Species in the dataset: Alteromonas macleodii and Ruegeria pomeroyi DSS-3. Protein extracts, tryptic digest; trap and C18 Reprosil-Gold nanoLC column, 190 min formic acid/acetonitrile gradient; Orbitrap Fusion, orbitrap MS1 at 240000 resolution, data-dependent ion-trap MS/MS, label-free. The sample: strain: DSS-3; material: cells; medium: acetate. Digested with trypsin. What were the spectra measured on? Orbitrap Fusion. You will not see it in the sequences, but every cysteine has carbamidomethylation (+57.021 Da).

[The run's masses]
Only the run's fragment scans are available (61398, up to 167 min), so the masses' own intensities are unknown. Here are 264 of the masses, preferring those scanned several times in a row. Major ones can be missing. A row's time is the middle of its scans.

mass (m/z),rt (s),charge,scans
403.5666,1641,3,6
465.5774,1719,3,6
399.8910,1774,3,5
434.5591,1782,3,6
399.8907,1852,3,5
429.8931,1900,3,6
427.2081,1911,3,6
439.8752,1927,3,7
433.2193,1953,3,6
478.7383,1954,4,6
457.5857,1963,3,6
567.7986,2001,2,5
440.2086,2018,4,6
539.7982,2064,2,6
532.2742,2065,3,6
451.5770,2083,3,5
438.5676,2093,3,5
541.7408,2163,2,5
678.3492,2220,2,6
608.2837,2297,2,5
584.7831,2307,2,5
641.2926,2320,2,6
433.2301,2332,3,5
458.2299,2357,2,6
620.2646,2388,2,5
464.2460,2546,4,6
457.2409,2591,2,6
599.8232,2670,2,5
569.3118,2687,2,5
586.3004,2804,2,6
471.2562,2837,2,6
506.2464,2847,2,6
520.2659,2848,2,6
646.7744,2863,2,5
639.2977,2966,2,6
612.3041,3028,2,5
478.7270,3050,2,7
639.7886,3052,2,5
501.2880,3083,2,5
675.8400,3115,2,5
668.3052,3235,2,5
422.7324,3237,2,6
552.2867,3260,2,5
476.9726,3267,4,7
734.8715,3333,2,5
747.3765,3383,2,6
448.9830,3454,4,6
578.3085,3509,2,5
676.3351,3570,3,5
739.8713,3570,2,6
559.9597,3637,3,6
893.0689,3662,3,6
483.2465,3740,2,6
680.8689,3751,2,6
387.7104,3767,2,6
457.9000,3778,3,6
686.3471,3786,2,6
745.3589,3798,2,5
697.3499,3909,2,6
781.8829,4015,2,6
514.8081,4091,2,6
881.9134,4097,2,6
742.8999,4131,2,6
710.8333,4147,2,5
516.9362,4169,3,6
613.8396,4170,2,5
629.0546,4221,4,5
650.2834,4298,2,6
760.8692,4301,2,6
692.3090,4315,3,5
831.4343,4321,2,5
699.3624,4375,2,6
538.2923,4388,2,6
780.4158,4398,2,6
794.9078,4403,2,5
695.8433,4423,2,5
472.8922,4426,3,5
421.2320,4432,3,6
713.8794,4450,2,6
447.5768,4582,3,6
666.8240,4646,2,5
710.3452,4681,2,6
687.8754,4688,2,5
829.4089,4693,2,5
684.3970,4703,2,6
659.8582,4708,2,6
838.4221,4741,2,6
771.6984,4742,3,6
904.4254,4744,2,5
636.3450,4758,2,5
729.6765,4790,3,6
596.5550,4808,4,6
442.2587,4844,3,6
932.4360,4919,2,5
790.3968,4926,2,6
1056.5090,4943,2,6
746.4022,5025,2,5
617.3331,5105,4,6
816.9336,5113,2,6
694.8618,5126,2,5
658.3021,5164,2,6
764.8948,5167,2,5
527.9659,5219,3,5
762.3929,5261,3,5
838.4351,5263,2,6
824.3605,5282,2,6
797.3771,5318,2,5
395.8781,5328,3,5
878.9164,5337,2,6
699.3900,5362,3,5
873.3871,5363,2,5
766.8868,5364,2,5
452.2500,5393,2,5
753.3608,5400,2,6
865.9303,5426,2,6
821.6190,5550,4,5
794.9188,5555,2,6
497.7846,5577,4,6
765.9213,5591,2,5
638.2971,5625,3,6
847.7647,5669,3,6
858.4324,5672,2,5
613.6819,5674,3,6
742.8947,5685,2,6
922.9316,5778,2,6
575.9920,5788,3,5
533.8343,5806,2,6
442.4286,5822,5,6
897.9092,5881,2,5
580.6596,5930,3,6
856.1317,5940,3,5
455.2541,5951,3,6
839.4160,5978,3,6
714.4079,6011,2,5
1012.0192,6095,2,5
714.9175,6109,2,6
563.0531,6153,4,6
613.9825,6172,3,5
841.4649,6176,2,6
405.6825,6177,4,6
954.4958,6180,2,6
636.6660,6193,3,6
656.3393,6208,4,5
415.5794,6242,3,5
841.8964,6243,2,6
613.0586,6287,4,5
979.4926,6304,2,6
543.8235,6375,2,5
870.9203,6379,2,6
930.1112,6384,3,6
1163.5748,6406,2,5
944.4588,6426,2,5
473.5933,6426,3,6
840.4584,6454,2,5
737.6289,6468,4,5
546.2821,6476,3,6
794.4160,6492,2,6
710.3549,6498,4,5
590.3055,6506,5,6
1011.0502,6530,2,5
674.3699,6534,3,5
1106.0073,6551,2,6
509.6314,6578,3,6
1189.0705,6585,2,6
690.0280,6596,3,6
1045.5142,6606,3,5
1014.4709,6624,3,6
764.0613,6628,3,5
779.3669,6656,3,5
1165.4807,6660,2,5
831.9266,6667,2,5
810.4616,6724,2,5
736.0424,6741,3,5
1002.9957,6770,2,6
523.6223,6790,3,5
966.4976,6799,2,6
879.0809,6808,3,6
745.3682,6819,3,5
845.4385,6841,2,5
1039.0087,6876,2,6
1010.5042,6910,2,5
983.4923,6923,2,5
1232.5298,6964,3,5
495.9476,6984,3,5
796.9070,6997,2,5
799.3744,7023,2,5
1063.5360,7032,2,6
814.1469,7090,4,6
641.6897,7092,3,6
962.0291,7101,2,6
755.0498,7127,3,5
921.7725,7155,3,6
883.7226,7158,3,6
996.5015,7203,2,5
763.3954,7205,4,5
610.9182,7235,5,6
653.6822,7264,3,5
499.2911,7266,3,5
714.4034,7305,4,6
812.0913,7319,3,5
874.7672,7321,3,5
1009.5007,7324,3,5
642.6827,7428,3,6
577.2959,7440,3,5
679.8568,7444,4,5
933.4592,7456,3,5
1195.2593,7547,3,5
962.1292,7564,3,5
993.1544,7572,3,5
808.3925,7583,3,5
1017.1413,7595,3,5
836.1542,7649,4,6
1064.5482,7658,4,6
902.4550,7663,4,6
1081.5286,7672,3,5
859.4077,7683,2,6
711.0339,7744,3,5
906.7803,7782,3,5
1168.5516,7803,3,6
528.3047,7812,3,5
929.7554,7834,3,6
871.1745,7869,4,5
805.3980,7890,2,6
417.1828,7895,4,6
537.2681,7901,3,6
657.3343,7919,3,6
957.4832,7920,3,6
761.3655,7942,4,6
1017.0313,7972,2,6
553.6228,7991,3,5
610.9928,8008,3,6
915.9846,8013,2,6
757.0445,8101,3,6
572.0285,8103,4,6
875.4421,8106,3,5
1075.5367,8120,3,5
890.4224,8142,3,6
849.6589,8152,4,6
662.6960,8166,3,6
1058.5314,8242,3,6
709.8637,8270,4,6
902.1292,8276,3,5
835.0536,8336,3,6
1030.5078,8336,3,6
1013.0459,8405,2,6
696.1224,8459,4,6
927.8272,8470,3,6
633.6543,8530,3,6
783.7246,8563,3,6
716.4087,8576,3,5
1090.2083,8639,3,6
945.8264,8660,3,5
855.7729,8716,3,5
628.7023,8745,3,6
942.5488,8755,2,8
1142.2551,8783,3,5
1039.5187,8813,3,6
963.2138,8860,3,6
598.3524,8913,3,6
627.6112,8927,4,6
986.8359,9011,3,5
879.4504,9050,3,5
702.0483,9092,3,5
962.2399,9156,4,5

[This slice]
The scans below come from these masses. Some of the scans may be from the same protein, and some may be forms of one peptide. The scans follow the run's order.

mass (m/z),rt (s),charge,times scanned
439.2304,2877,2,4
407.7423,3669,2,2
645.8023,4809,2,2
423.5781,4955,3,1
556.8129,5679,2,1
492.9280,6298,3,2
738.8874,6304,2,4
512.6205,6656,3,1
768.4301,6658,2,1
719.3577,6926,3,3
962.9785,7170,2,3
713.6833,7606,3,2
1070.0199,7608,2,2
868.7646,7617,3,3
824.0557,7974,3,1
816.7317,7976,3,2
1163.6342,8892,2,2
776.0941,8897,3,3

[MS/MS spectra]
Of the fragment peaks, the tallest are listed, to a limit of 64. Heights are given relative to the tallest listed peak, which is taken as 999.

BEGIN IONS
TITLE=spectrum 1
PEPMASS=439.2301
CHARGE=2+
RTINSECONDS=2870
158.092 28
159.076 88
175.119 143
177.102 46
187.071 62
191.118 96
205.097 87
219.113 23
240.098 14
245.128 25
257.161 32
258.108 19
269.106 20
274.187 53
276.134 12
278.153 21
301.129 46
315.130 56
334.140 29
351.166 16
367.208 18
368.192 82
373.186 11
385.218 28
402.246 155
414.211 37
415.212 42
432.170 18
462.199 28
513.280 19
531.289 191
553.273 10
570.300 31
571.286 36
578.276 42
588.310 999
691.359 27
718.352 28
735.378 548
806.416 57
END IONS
Potential peptides:
  AAFGEQVR (0.99)
Peaks accounted for:
588.310  y5
735.378  y6
531.289  y4
402.246  y3
175.119  y1
191.118  internal-AF-CO
159.076  internal-GE-CO
205.097  internal-FG
368.192  y6²⁺
187.071  internal-GE
806.416  y7
315.130  internal-GEQ
274.187  y2
177.102  internal-FG-CO
571.286  y5-NH3
257.161  y2-NH3
570.300  y5-H2O
334.140  internal-FGE
462.199  internal-FGEQ
718.352  y6-NH3
158.092  y1-NH3
385.218  y3-NH3
219.113  internal-AF
513.280  y4-H2O
258.108  internal-EQ
240.098  internal-EQ-H2O
276.134  internal-AFG

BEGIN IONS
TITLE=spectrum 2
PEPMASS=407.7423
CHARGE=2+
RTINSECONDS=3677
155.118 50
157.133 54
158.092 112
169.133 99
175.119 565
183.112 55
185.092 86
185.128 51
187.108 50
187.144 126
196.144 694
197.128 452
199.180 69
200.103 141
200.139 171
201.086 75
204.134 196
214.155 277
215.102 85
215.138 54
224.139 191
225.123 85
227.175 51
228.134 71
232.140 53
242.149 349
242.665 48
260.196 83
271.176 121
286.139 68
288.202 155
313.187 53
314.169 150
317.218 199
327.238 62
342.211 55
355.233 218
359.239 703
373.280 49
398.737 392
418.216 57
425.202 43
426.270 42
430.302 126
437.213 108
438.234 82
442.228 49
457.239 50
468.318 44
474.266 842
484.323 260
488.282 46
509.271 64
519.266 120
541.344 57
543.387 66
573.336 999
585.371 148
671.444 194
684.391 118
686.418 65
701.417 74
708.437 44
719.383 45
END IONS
Potential peptides:
  QIVDALR (0.98)
Peaks accounted for:
573.336  y5
474.266  y4
359.239  y3
175.119  y1
398.737  prec-H2O²⁺
242.149  b2
214.155  a2
224.139  b2-H2O
288.202  y2
271.176  y2-NH3
158.092  y1-NH3
215.102  internal-VD
225.123  b2-NH3
438.234  b4-H2O
286.139  internal-VDA
686.418  y6
509.271  b5-H2O
342.211  y3-NH3
157.133  internal-AL-CO
185.128  internal-AL
457.239  y4-NH3
187.108  internal-VD-CO

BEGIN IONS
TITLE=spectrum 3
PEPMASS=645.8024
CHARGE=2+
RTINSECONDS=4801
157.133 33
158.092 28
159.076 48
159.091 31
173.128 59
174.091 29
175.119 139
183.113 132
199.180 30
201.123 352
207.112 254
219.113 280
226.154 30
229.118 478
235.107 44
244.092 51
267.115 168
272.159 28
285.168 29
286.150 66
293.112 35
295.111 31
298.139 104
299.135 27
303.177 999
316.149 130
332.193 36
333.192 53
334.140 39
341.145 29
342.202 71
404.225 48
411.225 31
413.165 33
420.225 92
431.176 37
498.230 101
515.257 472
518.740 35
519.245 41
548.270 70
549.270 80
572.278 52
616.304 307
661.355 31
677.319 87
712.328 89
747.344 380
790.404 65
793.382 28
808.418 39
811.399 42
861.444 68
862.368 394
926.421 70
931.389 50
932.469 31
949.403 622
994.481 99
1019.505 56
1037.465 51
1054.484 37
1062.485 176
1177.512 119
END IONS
Potential peptides:
  LDLSDMTPDQR (0.99)
Peaks accounted for:
303.177  y2
949.403  y8
229.118  b2
515.257  y4
862.368  y7
747.344  y6
201.123  a2
616.304  y5
1062.485  y9
175.119  y1
316.149  internal-DLS
1177.512  y10
298.139  internal-DLS-H2O
498.230  y4-NH3
342.202  b3
286.150  y2-NH3
244.092  internal-DQ
931.389  y8-H2O
431.176  internal-DLSD
411.225  b4-H2O
285.168  y2-H2O
341.145  internal-PDQ
158.092  y1-NH3

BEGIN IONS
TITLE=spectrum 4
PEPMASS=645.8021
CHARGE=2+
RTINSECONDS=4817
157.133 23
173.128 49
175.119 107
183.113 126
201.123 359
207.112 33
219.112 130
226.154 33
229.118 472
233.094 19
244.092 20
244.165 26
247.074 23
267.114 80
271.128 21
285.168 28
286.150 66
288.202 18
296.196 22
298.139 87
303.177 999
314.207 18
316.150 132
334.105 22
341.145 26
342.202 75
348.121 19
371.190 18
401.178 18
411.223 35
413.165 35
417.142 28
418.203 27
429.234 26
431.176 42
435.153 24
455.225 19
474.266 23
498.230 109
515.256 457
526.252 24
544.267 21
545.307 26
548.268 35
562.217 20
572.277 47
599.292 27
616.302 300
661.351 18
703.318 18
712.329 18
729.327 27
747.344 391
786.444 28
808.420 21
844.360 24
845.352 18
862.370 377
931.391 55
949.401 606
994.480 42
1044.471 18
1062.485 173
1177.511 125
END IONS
The same precursor as scan 3 and at about the same time. The peaks in common include that scan's y2, y4, y5, y6, y7, y8, y9 and y10.
Potential peptides:
  LDLSDMTPDQR (0.99)
Peaks accounted for:
303.177  y2
949.401  y8
229.118  b2
515.256  y4
747.344  y6
862.370  y7
201.123  a2
616.302  y5
1062.485  y9
316.150  internal-DLS
1177.511  y10
498.230  y4-NH3
175.119  y1
298.139  internal-DLS-H2O
342.202  b3
286.150  y2-NH3
931.391  y8-H2O
431.176  internal-DLSD
411.223  b4-H2O
285.168  y2-H2O
418.203  y3
729.327  y6-H2O
341.145  internal-PDQ
429.234  b4
526.252  b5-H2O
435.153  internal-SDMT
844.360  y7-H2O
247.074  internal-DM
334.105  internal-SDM
244.092  internal-DQ
348.121  internal-DMT
233.094  internal-MT
845.352  y7-NH3
401.178  y3-NH3
314.207  a3
1044.471  y9-H2O

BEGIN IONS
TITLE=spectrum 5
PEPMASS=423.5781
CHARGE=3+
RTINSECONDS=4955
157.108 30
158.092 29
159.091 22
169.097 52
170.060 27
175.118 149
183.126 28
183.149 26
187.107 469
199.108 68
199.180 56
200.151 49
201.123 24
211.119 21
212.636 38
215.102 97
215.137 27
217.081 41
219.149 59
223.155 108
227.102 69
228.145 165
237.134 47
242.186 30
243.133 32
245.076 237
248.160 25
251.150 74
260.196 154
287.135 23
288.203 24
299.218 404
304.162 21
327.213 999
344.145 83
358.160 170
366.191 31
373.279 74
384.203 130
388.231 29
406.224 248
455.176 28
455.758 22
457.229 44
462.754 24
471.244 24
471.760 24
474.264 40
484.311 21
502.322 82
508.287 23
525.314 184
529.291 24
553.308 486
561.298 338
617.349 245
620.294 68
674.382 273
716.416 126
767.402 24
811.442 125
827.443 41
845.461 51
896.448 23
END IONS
Potential peptides:
  RAVPEVDELLK (0.99)
Peaks accounted for:
327.213  b3
553.308  b5
299.218  a3
617.349  y5
245.076  internal-DE
525.314  a5
358.160  internal-DEL
228.145  b2
260.196  y2
384.203  b7²⁺
716.416  y6
344.145  internal-EVD
502.322  y4
373.279  y3
227.102  internal-PE
199.108  internal-PE-CO
845.461  y7
200.151  a2
457.229  internal-VDEL
217.081  internal-DE-CO
827.443  y7-H2O
212.636  b4²⁺
243.133  internal-EL
242.186  y2-H2O
215.137  internal-EL-CO
471.244  internal-DELL
767.402  b7
471.760  y8²⁺
462.754  y8-H2O²⁺
896.448  b8
484.311  y4-H2O
211.119  b2-NH3
Probable co-eluting peptide: DVFVHISAVER, charge 3, m/z 424.56; its peaks: y1 175.118, b2 215.102, y2 304.162, y4 474.264, y5 561.298, y6 674.382, y7 811.442

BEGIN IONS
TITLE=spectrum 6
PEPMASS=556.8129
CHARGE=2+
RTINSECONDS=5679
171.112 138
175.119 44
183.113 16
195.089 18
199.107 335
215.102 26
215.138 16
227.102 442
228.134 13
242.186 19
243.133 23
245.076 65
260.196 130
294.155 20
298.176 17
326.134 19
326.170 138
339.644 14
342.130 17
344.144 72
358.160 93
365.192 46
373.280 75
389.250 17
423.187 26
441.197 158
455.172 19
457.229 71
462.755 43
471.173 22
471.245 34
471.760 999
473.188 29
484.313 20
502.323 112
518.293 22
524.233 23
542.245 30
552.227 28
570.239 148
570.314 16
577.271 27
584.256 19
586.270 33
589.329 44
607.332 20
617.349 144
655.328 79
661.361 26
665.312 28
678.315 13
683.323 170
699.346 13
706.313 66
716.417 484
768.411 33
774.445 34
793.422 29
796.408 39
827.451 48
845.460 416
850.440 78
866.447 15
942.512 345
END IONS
Compared with scan 5, this peptide measures about 156.10 Da lighter. Recurring here: that scan's y2, y3, y4, y5, y6, y7 and y8²⁺. Moved by the same mass: scan 5's b3 to 171.112 (b2 here).
Potential peptides:
  AVPEVDELLK (0.99)
Peaks accounted for:
471.760  y8²⁺
716.417  y6
227.102  internal-PE
845.460  y7
942.512  y8
199.107  internal-PE-CO
683.323  internal-PEVDEL
441.197  internal-PEVD
570.239  internal-PEVDE
617.349  y5
326.170  internal-VPE
171.112  b2
260.196  y2
502.323  y4
358.160  internal-DEL
373.280  y3
344.144  internal-EVD
457.229  internal-VDEL
245.076  internal-DE
827.451  y7-H2O
462.755  y8-H2O²⁺
471.245  internal-DELL
473.188  internal-EVDE
215.102  internal-VD
243.133  internal-EL
484.313  y4-H2O
242.186  y2-H2O
326.134  internal-EVD-H2O
215.138  internal-EL-CO

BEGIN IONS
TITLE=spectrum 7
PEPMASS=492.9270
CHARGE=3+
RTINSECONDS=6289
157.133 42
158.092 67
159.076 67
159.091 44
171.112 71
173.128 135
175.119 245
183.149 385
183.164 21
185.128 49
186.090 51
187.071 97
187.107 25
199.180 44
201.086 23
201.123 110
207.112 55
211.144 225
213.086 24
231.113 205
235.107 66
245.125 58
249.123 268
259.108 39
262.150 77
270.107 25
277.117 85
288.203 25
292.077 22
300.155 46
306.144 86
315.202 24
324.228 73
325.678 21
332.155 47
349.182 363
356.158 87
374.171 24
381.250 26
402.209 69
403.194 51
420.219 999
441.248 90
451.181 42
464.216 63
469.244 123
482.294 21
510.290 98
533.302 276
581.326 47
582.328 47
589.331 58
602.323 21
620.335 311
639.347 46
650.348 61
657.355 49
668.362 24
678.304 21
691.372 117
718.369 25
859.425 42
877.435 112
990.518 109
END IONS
Potential peptides:
  EFPILGEASLASSR (0.99)
Peaks accounted for:
420.219  y4
183.149  internal-PI-CO
349.182  y3
620.335  y6
533.302  y5
249.123  a2
175.119  y1
211.144  internal-PI
173.128  internal-SL-CO
469.244  b4-H2O
691.372  y7
877.435  y9
201.123  internal-SL
990.518  y10
510.290  internal-PILGE
187.071  internal-GE
356.158  b3-H2O
277.117  b2
262.150  y2
324.228  internal-PIL
171.112  internal-LG
402.209  y4-H2O
158.092  y1-NH3
159.076  internal-AS
245.125  y2-NH3
403.194  y4-NH3
657.355  b6
185.128  internal-LA
582.328  b5-H2O
581.326  internal-PILGEA
332.155  y3-NH3
639.347  b6-H2O
300.155  internal-LGE
157.133  internal-LA-CO
859.425  y9-H2O
259.108  b2-H2O
381.250  internal-PILG
374.171  b3
201.086  internal-EA
602.323  y6-H2O

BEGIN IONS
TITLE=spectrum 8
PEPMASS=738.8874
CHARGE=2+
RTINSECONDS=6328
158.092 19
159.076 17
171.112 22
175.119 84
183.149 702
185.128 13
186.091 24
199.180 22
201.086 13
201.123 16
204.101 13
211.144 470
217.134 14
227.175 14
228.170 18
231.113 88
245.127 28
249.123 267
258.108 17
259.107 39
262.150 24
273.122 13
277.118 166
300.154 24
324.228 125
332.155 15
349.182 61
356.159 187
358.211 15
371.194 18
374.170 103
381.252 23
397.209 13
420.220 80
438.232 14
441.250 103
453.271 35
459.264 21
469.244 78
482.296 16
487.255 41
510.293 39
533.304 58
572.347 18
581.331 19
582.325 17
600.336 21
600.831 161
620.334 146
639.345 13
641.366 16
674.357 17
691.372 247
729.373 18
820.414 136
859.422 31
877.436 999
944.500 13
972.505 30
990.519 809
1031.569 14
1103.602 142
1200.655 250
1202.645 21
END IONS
Same neutral mass as scan 7, in a different charge state. Shared peaks include scan 7's y2, y3, y4, y5, y6, y7, y9 and y10.
Potential peptides:
  EFPILGEASLASSR (0.99)
Peaks accounted for:
877.436  y9
990.519  y10
183.149  internal-PI-CO
211.144  internal-PI
249.123  a2
1200.655  y12
691.372  y7
356.159  b3-H2O
277.118  b2
600.831  y12²⁺
620.334  y6
1103.602  y11
820.414  y8
324.228  internal-PIL
374.170  b3
175.119  y1
420.220  y4
469.244  b4-H2O
349.182  y3
533.304  y5
487.255  b4
510.293  internal-PILGE
259.107  b2-H2O
859.422  y9-H2O
972.505  y10-H2O
245.127  y2-NH3
300.154  internal-LGE
262.150  y2
381.252  internal-PILG
199.180  internal-IL-CO
171.112  internal-LG
600.336  b5
158.092  y1-NH3
581.331  internal-PILGEA
371.194  internal-LGEA
572.347  a5
582.325  b5-H2O
159.076  internal-AS
258.108  internal-GEA
201.123  internal-SL
332.155  y3-NH3
358.211  internal-FPI
227.175  internal-IL
185.128  internal-LA
201.086  internal-EA
639.345  b6-H2O

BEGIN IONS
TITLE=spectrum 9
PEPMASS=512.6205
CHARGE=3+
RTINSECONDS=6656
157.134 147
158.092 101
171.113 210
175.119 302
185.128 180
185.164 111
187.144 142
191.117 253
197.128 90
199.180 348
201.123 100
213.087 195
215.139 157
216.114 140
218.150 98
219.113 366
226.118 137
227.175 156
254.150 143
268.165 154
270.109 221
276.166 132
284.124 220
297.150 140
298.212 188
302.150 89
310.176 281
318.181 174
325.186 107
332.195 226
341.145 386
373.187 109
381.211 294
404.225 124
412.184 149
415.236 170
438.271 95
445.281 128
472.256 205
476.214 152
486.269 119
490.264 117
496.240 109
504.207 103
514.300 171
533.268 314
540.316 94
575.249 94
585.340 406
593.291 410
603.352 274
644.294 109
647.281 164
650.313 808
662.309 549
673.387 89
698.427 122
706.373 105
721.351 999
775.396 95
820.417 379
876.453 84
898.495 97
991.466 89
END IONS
Potential peptides:
  FAVATLIVAGPDAYK (0.99)
Peaks accounted for:
721.351  y7
650.313  y6
593.291  y5
585.340  b6-H2O
341.145  internal-AGPD
820.417  y8
219.113  b2
199.180  internal-LI-CO
381.211  y3
310.176  y2
603.352  b6
191.117  a2
270.109  internal-GPD
284.124  internal-PDA
171.113  internal-AV
472.256  b5-H2O
213.087  internal-PD
318.181  b3
215.139  internal-TL
227.175  internal-LI
187.144  internal-TL-CO
297.150  y5²⁺
226.118  internal-AGP
698.427  b7-H2O
490.264  b5
496.240  y4
325.186  internal-VAGP
197.128  internal-TL-H2O

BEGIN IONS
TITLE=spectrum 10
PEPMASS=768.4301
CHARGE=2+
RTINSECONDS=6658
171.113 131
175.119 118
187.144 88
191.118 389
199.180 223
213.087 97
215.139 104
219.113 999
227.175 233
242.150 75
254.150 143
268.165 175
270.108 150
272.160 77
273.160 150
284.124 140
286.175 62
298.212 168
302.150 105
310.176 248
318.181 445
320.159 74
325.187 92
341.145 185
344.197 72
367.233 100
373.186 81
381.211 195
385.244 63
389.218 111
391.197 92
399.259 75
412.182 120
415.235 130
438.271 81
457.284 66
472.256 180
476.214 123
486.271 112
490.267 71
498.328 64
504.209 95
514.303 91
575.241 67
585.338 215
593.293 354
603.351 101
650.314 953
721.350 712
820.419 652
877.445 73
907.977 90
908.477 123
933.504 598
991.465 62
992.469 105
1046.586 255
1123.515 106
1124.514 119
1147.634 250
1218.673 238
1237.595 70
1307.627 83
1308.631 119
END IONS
Same neutral mass as scan 9, at another charge and at about the same time. Shared peaks include scan 9's b5, b6, y2, y3, y5, y6, y7 and y8.
Potential peptides:
  FAVATLIVAGPDAYK (0.99)
Peaks accounted for:
219.113  b2
650.314  y6
721.350  y7
820.419  y8
933.504  y9
318.181  b3
191.118  a2
593.293  y5
1046.586  y10
1147.634  y11
310.176  y2
1218.673  y12
227.175  internal-LI
199.180  internal-LI-CO
585.338  b6-H2O
381.211  y3
341.145  internal-AGPD
472.256  b5-H2O
268.165  internal-ATL-H2O
270.108  internal-GPD
254.150  internal-VAT-H2O
284.124  internal-PDA
171.113  internal-AV
389.218  b4
215.139  internal-TL
603.351  b6
213.087  internal-PD
325.187  internal-VAGP
187.144  internal-TL-CO
272.160  internal-VAT
399.259  internal-ATLI
242.150  internal-AVA
490.267  b5
385.244  internal-VATL
286.175  internal-ATL

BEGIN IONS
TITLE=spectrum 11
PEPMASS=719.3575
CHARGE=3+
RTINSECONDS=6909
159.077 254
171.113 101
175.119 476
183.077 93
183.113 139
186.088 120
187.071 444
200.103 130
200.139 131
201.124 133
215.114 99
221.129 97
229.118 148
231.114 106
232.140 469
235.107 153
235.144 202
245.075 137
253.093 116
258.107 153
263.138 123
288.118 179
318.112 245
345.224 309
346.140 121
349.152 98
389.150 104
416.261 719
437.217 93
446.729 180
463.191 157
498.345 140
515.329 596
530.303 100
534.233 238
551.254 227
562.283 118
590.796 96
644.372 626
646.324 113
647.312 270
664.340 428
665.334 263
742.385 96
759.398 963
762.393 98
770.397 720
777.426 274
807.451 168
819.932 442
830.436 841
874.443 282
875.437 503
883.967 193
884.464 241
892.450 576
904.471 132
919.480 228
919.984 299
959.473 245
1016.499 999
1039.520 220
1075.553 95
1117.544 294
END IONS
Potential peptides:
  QVHDALLDFTGEADEVALGR (0.99)
Peaks accounted for:
1016.499  y10
759.398  y7
830.436  y8
416.261  y4
644.372  y6
515.329  y5
892.450  b8
175.119  y1
232.140  y2
187.071  internal-DA
664.340  b6
345.224  y3
1117.544  y11
874.443  b8-H2O
777.426  b7
647.312  b6-NH3
159.077  internal-TG
959.473  y9
534.233  b5-NH3
551.254  b5
1039.520  b9
446.729  b8²⁺
288.118  internal-TGE
463.191  b4-NH3
258.107  internal-GEA
229.118  internal-LD
245.075  internal-DE
201.124  internal-LD-CO
200.139  a2
253.093  internal-HD
646.324  b6-H2O
171.113  internal-VA
215.114  y2-NH3
437.217  internal-HDAL

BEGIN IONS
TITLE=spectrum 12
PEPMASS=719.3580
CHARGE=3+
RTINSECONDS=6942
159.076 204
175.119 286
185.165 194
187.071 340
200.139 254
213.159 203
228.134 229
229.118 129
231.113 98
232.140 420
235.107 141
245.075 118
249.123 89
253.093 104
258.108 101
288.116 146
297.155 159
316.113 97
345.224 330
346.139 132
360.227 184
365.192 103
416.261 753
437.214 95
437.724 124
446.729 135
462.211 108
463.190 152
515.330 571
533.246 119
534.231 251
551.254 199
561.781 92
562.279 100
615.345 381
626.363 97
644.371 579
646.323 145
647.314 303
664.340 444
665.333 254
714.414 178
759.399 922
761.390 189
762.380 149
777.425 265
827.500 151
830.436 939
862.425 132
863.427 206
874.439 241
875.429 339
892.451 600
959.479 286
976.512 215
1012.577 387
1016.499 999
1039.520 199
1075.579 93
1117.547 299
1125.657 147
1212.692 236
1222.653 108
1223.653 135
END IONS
The same precursor as scan 11. The peaks in common include that scan's y4, y5, y6, y7, y8, y9, y10 and y11.
Potential peptides:
  QVHDALLDFTGEADEVALGR (0.99)
Peaks accounted for:
1016.499  y10
830.436  y8
759.399  y7
416.261  y4
892.451  b8
644.371  y6
515.330  y5
664.340  b6
232.140  y2
187.071  internal-DA
875.429  b8-NH3
345.224  y3
647.314  b6-NH3
1117.547  y11
175.119  y1
959.479  y9
777.425  b7
200.139  a2
534.231  b5-NH3
874.439  b8-H2O
228.134  b2
159.076  internal-TG
551.254  b5
1039.520  b9
463.190  b4-NH3
446.729  b8²⁺
229.118  internal-LD
437.724  b8-H2O²⁺
533.246  b5-H2O
245.075  internal-DE
462.211  b4-H2O
253.093  internal-HD
365.192  b3
258.108  internal-GEA
562.279  b10-NH3²⁺
231.113  internal-FT-H2O
316.113  internal-EAD
626.363  y6-H2O
437.214  internal-HDAL
561.781  b10-H2O²⁺
249.123  internal-FT

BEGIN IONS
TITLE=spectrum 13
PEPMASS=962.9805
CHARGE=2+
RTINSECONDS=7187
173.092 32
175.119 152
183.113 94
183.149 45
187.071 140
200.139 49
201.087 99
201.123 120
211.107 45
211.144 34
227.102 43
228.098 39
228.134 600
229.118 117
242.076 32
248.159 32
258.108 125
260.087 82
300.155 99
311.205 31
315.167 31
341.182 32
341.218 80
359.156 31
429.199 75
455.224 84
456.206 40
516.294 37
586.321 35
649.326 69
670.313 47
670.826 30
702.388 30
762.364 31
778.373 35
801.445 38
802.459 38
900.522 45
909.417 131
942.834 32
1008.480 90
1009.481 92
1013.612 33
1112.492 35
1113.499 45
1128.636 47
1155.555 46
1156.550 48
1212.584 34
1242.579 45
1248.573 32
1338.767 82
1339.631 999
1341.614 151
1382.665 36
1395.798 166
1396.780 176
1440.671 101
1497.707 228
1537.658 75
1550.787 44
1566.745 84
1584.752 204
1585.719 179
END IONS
Potential peptides:
  LNISGTPSFVMETEMLR (0.99)
Peaks accounted for:
1339.631  y11
228.134  b2
1497.707  y13
1584.752  y14
175.119  y1
909.417  y7
201.123  internal-IS
1440.671  y12
183.113  internal-IS-H2O
1009.481  y8 iso1
1008.480  y8
1566.745  y14-H2O
341.218  b3
649.326  y5
200.139  a2
1156.550  y9 iso1
670.313  y11²⁺
1155.555  y9
1242.579  y10
211.107  b2-NH3
778.373  y6
586.321  b6
315.167  internal-NIS

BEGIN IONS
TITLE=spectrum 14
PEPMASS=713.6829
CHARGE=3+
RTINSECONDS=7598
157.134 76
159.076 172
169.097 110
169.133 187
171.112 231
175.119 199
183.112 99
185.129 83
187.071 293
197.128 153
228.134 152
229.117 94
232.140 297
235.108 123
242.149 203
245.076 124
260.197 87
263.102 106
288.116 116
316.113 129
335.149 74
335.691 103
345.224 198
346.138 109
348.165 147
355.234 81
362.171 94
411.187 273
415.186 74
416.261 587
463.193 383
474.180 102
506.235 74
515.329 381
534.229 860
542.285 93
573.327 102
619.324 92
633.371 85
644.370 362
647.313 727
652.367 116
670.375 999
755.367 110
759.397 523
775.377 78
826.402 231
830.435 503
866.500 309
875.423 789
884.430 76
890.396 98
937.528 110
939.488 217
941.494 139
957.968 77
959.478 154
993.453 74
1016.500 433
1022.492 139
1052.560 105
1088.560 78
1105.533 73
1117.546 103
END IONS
Against scan 11, this peptide measures about 17.02 Da lighter. Recurring here: scan 11's y4, y5, y6, y7, y8, y9, y10 and y11. Shifted by that mass: that scan's b5 to 534.229, b6 to 647.313, b8 to 875.423, b9 to 1022.492.
Potential peptides:
  (pyro)-QVHDALLDFTGEADEVALGR (0.99)
Peaks accounted for:
534.229  b5
875.423  b8
647.313  b6
416.261  y4
759.397  y7
830.435  y8
1016.500  y10
463.193  b4
515.329  y5
644.370  y6
232.140  y2
187.071  internal-DA
171.112  internal-VA
242.149  internal-ALG
175.119  y1
345.224  y3
159.076  internal-TG
959.478  y9
348.165  b3
1022.492  b9
316.113  internal-EAD
245.076  internal-DE
235.108  internal-DF-CO
288.116  internal-TGE
263.102  internal-DF
1117.546  y11
183.112  a2
229.117  internal-LD
185.129  internal-AL
157.134  internal-AL-CO
506.235  a5
1105.533  b10-H2O

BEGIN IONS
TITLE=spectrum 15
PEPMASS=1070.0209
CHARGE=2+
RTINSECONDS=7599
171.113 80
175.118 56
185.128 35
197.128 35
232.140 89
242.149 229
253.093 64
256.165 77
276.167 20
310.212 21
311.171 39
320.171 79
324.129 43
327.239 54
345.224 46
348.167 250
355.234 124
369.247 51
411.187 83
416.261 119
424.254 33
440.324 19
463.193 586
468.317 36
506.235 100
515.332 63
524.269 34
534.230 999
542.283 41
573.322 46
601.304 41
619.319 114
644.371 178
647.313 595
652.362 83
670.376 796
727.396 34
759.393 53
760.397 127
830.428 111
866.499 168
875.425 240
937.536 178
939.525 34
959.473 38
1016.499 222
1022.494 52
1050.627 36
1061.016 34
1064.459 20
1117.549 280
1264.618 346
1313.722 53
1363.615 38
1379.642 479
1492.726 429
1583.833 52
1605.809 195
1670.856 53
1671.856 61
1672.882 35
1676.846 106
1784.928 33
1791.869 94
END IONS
The same neutral mass as scan 14, in a different charge state and at about the same time. Shared peaks include scan 14's y4, y5, y6, y7, y8, y9, y10 and y11.
Potential peptides:
  (pyro)-QVHDALLDFTGEADEVALGR (0.99)
Peaks accounted for:
534.230  b5
647.313  b6
463.193  b4
1379.642  y13
1492.726  y14
1264.618  y12
1117.549  y11
348.167  b3
875.425  b8
1016.499  y10
1605.809  y15
644.371  y6
760.397  b7
416.261  y4
619.319  a6
830.428  y8
1676.846  y16
506.235  a5
1791.869  y17
232.140  y2
320.171  a3
253.093  internal-HD
515.332  y5
175.118  y1
759.393  y7
1022.494  b9
345.224  y3
324.129  internal-HDA
959.473  y9
1363.615  b13-NH3
185.128  internal-AL
1061.016  prec-H2O²⁺
Probable co-eluting peptide: VAALLSGDVDFIAPVPPTDLK, charge 2, m/z 1069.59; its peaks: b2 171.113, b3 242.149, b4 355.234, b5 468.317, y5 573.322, y6 670.376, b8 727.396, y8 866.499, y9 937.536, y15 1583.833, y16 1670.856

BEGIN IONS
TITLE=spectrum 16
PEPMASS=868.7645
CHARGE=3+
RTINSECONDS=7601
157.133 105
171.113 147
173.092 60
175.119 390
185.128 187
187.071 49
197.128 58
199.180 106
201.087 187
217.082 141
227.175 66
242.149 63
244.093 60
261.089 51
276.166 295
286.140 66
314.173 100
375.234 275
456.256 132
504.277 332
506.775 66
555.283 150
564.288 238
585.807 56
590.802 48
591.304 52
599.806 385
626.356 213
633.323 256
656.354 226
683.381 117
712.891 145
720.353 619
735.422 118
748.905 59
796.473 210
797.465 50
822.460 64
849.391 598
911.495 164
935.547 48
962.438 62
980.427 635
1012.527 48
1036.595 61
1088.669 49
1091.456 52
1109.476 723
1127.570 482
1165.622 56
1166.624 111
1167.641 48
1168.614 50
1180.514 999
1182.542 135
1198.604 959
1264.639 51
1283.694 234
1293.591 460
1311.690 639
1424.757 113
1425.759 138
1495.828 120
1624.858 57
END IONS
Potential peptides:
  RIGEGLGLDTDAILAEMESEEVTR (0.99)
Peaks accounted for:
1180.514  y10
1198.604  b12
1109.476  y9
1311.690  b13
980.427  y8
720.353  y6
849.391  y7
1127.570  b11
1293.591  y11
175.119  y1
599.806  b12²⁺
504.277  y4
276.166  y2
375.234  y3
633.323  y5
564.288  b11²⁺
1283.694  a13
656.354  b13²⁺
626.356  b6
796.473  b8
185.128  internal-AI
201.087  internal-AE
911.495  b9
555.283  b11-H2O²⁺
171.113  internal-IG
712.891  b14²⁺
217.082  internal-DT
456.256  b4
683.381  b7
199.180  internal-IL-CO
157.133  internal-AI-CO
314.173  internal-LAE
506.775  b10²⁺
227.175  internal-IL
286.140  internal-GLD
244.093  internal-GEG
173.092  internal-AE-CO
1624.858  b16
591.304  b12-H2O²⁺ iso1
1091.456  y9-H2O
261.089  internal-EM
187.071  internal-GE
590.802  b12-H2O²⁺

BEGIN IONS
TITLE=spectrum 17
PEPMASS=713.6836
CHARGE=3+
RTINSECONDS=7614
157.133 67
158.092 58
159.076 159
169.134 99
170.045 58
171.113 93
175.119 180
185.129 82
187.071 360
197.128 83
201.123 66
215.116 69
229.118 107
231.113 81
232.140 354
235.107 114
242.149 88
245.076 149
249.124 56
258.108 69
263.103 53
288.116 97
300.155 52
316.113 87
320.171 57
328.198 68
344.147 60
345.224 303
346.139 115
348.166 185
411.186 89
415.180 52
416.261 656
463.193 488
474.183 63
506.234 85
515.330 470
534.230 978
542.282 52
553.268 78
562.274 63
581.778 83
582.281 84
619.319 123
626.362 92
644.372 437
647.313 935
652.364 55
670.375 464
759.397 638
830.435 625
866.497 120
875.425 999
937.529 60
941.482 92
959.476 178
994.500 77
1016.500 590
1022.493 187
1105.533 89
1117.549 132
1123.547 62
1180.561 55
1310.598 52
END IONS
Same neutral mass as scan 15, at another charge and at about the same time. Recurring here: that scan's y4, y5, y6, y7, y8, y9, y10 and y11.
Potential peptides:
  (pyro)-QVHDALLDFTGEADEVALGR (0.99)
Peaks accounted for:
875.425  b8
534.230  b5
647.313  b6
416.261  y4
759.397  y7
830.435  y8
1016.500  y10
463.193  b4
515.330  y5
644.372  y6
187.071  internal-DA
232.140  y2
345.224  y3
1022.493  b9
348.166  b3
175.119  y1
959.476  y9
159.076  internal-TG
245.076  internal-DE
1117.549  y11
619.319  a6
235.107  internal-DF-CO
229.118  internal-LD
171.113  internal-VA
626.362  y6-H2O
1105.533  b10-H2O
242.149  internal-ALG
316.113  internal-EAD
506.234  a5
582.281  b11-H2O²⁺ iso1
581.778  b11-H2O²⁺
185.129  internal-AL
231.113  internal-FT-H2O
553.268  b10-H2O²⁺
994.500  a9
215.116  y2-NH3
258.108  internal-GEA
328.198  y3-NH3
157.133  internal-AL-CO
201.123  internal-LD-CO
562.274  b10²⁺
1123.547  b10
344.147  internal-DEV
158.092  y1-NH3
320.171  a3
249.124  internal-FT
1180.561  b11
263.103  internal-DF
415.180  internal-ADEV
300.155  internal-DAL

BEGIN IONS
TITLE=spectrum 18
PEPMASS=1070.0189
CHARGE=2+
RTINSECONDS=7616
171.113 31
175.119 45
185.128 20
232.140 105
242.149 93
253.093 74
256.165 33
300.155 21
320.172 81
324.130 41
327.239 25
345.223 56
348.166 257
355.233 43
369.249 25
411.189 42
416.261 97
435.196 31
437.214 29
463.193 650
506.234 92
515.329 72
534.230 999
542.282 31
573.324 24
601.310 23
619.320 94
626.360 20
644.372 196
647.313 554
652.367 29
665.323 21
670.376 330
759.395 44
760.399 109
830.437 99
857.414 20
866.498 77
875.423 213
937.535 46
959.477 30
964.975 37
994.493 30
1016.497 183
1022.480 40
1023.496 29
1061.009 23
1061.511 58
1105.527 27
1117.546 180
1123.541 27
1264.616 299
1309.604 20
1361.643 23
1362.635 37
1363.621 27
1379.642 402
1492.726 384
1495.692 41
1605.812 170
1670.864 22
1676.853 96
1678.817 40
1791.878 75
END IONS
The same neutral mass as scan 14, at another charge and at about the same time. Recurring here: scan 14's y4, y5, y6, y7, y8, y9, y10 and y11.
Potential peptides:
  (pyro)-QVHDALLDFTGEADEVALGR (0.99)
Peaks accounted for:
534.230  b5
463.193  b4
647.313  b6
1379.642  y13
1492.726  y14
1264.616  y12
348.166  b3
875.423  b8
644.372  y6
1016.497  y10
1117.546  y11
1605.812  y15
760.399  b7
232.140  y2
830.437  y8
416.261  y4
1676.853  y16
619.320  a6
506.234  a5
320.172  a3
1791.878  y17
253.093  internal-HD
515.329  y5
1061.511  prec-NH3²⁺
345.223  y3
175.119  y1
759.395  y7
324.130  internal-HDA
1362.635  b13-H2O
964.975  y18²⁺
435.196  a4
959.477  y9
437.214  internal-HDAL
1363.621  b13-NH3
1123.541  b10
1105.527  b10-H2O
1061.009  prec-H2O²⁺
1361.643  y13-H2O
300.155  internal-DAL
185.128  internal-AL
1309.604  b12
857.414  b8-H2O
626.360  y6-H2O
Probable co-eluting peptide: VAALLSGDVDFIAPVPPTDLK, charge 2, m/z 1069.59; its peaks: b2 171.113, b3 242.149, b4 355.233, y5 573.324, y6 670.376, y8 866.498, y9 937.535, y16 1670.864

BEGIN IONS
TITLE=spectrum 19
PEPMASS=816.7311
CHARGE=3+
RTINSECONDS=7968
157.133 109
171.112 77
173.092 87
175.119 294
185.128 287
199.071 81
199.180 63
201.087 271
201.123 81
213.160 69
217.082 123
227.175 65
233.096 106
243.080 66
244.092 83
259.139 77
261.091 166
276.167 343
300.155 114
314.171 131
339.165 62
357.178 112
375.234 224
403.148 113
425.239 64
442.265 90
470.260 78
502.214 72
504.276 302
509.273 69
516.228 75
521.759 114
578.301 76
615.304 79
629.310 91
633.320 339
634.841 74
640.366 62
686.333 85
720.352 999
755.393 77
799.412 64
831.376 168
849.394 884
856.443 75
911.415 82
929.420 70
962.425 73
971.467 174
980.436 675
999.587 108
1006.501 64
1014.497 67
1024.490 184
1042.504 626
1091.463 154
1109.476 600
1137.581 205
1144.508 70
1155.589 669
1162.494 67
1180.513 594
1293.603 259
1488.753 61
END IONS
Against scan 16, the neutral mass is about 156.10 Da lighter. Recurring here: scan 16's y4, y5, y6, y7, y8, y9, y10 and y11. Moved by the same mass: scan 16's b4 to 300.155 (b3 here), b6 to 470.260 (b5 here), b8 to 640.366 (b7 here), b9 to 755.393 (b8 here), b11 to 971.467 (b10 here).
Potential peptides:
  IGEGLGLDTDAILAEMESEEVTR (0.99)
Peaks accounted for:
720.352  y6
849.394  y7
980.436  y8
1155.589  b12
1042.504  b11
1109.476  y9
1180.513  y10
276.167  y2
633.320  y5
504.276  y4
175.119  y1
185.128  internal-AI
201.087  internal-AE
1293.603  y11
375.234  y3
1137.581  b12-H2O
1024.490  b11-H2O
971.467  b10
831.376  y7-H2O
261.091  internal-EM
1091.463  y9-H2O
314.171  internal-LAE
217.082  internal-DT
300.155  b3
403.148  internal-DTDA
357.178  b4
157.133  internal-AI-CO
233.096  internal-EM-CO
442.265  a5
173.092  internal-AE-CO
244.092  internal-GEG
199.071  internal-DT-H2O
201.123  internal-VT
615.304  y5-H2O
470.260  b5
259.139  y2-NH3
171.112  b2
755.393  b8
856.443  b9
962.425  y8-H2O
509.273  b6-H2O
1162.494  y10-H2O
243.080  internal-EM-H2O
227.175  internal-IL
199.180  internal-IL-CO
640.366  b7
339.165  b4-H2O

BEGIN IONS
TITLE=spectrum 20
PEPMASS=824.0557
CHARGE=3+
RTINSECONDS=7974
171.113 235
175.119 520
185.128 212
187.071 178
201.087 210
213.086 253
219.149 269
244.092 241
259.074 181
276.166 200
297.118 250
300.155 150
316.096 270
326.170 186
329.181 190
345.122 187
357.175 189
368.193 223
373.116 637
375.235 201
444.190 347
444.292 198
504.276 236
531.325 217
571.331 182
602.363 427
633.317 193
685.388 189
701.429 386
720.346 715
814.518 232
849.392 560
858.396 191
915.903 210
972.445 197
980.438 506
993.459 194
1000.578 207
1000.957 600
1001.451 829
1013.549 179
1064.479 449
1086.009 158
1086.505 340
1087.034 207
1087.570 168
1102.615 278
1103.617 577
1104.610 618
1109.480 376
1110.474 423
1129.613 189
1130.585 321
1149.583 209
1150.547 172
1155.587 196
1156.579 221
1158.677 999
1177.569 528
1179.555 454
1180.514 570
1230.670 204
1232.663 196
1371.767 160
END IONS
Compared with scan 19, this peptide measures about 21.97 Da heavier. Shared peaks include that scan's y3, y4, y5, y6, y7, y8, y9 and y10. Moved by the same mass: scan 19's b10 to 993.459, b11 to 1064.479, b12 to 1177.569.
Potential peptides:
  IGEGLGLDTDAILAEMESEEVTR with a sodium ion in place of a proton (+21.982 Da) (unlocalised) (0.90)
Peaks accounted for:
1001.451  y18²⁺ iso1
720.346  y6
1000.957  y18²⁺
1180.514  y10
849.392  y7
1177.569  b12
175.119  y1
980.438  y8
1064.479  b11
1110.474  y9 iso1
1109.480  y9
1086.505  y20²⁺ iso1
244.092  internal-GEG
504.276  y4
171.113  b2
915.903  y16²⁺
375.235  y3
276.166  y2
972.445  y17²⁺
993.459  b10
633.317  y5
858.396  y15²⁺
329.181  a4
357.175  b4
1086.009  y20²⁺
300.155  b3

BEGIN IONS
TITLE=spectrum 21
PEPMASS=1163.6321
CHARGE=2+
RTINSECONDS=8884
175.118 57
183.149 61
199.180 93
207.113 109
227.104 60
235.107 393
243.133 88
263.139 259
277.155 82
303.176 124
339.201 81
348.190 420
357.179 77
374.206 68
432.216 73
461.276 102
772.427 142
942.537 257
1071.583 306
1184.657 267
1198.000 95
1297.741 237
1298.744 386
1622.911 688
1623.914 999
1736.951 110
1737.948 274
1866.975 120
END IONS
Potential peptides:
  AYLLENPEVIIEAVNLLEQR (0.99)
Peaks accounted for:
1623.914  y14 iso1
1622.911  y14
348.190  b3
235.107  b2
1071.583  y9
1184.657  y10
942.537  y8
1297.741  y11
772.427  y6
303.176  y2
1736.951  y15
207.113  a2
461.276  b4
243.133  internal-LE
277.155  internal-YL
432.216  y3
227.104  internal-PE
175.118  y1

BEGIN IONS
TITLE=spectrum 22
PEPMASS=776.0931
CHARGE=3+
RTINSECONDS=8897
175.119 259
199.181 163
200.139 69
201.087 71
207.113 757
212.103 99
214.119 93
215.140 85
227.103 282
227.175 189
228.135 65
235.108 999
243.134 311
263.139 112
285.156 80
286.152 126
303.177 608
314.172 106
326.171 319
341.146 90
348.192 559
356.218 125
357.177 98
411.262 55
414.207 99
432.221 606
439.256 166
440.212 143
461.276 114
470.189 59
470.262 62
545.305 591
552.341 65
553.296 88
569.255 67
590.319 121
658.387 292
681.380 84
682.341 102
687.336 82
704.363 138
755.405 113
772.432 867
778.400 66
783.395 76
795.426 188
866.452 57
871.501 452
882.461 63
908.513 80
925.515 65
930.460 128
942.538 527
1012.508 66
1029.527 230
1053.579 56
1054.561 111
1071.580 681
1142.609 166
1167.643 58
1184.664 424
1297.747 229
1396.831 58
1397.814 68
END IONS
The same neutral mass as scan 21, at another charge and at about the same time. Shared peaks include scan 21's y1, y2, y3, y6, y8, y9, y10 and y11.
Potential peptides:
  AYLLENPEVIIEAVNLLEQR (0.99)
Peaks accounted for:
235.108  b2
772.432  y6
207.113  a2
1071.580  y9
303.177  y2
432.221  y3
545.305  y4
348.192  b3
942.538  y8
871.501  y7
1184.664  y10
326.171  internal-PEV
243.134  internal-LE
658.387  y5
227.103  internal-PE
175.119  y1
1029.527  b9
1297.747  y11
227.175  internal-LL
439.256  internal-PEVI
1142.609  b10
199.181  internal-LL-CO
440.212  internal-NPEV
704.363  b6
930.460  b8
286.152  y2-NH3
356.218  internal-LLE
590.319  b5
461.276  b4
755.405  y6-NH3
1054.561  y9-NH3
314.172  internal-IEA
212.103  internal-NP
414.207  y3-H2O
357.177  internal-LEN
214.119  internal-VN
341.146  internal-ENP
215.140  internal-LE-CO
681.380  internal-PEVIIE
687.336  b6-NH3
285.156  internal-AVN
201.087  internal-EA
200.139  internal-NL-CO
1012.508  b9-NH3
925.515  y8-NH3
228.135  internal-NL
552.341  internal-PEVII
470.262  internal-LLEN
470.189  internal-ENPE
1167.643  y10-NH3
1053.579  y9-H2O

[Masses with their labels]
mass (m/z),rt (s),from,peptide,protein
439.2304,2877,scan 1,AAFGEQVR,"27 kDa outer membrane protein, putative (Q5LQA2)"
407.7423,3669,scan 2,QIVDALR,"27 kDa outer membrane protein, putative (Q5LQA2)"
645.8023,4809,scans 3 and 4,LDLSDMTPDQR,"27 kDa outer membrane protein, putative (Q5LQA2)"
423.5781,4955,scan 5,RAVPEVDELLK,"27 kDa outer membrane protein, putative (Q5LQA2)"
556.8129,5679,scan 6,AVPEVDELLK,"27 kDa outer membrane protein, putative (Q5LQA2)"
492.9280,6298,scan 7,EFPILGEASLASSR,"27 kDa outer membrane protein, putative (Q5LQA2)"
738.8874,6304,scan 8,EFPILGEASLASSR,"27 kDa outer membrane protein, putative (Q5LQA2)"
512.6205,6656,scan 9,FAVATLIVAGPDAYK,"27 kDa outer membrane protein, putative (Q5LQA2)"
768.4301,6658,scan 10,FAVATLIVAGPDAYK,"27 kDa outer membrane protein, putative (Q5LQA2)"
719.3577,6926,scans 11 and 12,QVHDALLDFTGEADEVALGR,"27 kDa outer membrane protein, putative (Q5LQA2)"
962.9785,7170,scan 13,LNISGTPSFVMETEMLR,"27 kDa outer membrane protein, putative (Q5LQA2)"
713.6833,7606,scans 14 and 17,(pyro)-QVHDALLDFTGEADEVALGR,"27 kDa outer membrane protein, putative (Q5LQA2)"
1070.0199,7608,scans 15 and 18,(pyro)-QVHDALLDFTGEADEVALGR,"27 kDa outer membrane protein, putative (Q5LQA2)"
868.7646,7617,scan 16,RIGEGLGLDTDAILAEMESEEVTR,"27 kDa outer membrane protein, putative (Q5LQA2)"
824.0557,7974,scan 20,"IGEGLGLDTDAILAEMESEEVTR plus a sodium ion in place of a proton (+21.982 Da), site not determined","27 kDa outer membrane protein, putative (Q5LQA2)"
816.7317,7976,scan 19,IGEGLGLDTDAILAEMESEEVTR,"27 kDa outer membrane protein, putative (Q5LQA2)"
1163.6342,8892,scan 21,AYLLENPEVIIEAVNLLEQR,"27 kDa outer membrane protein, putative (Q5LQA2)"
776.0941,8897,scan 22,AYLLENPEVIIEAVNLLEQR,"27 kDa outer membrane protein, putative (Q5LQA2)"

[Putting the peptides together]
- Scans 1, 2, 3, 4, 5, 6, 7, 8, 9, 10, 11, 12, 13, 14, 15, 16, 17, 18, 19, 20, 21 and 22: 12 peptides of 27 kDa outer membrane protein, putative (SPO2591, Q5LQA2). These scans cover residues 23-61, 112-122, 133-204, 216-232 and 242-248 of its 252 residues.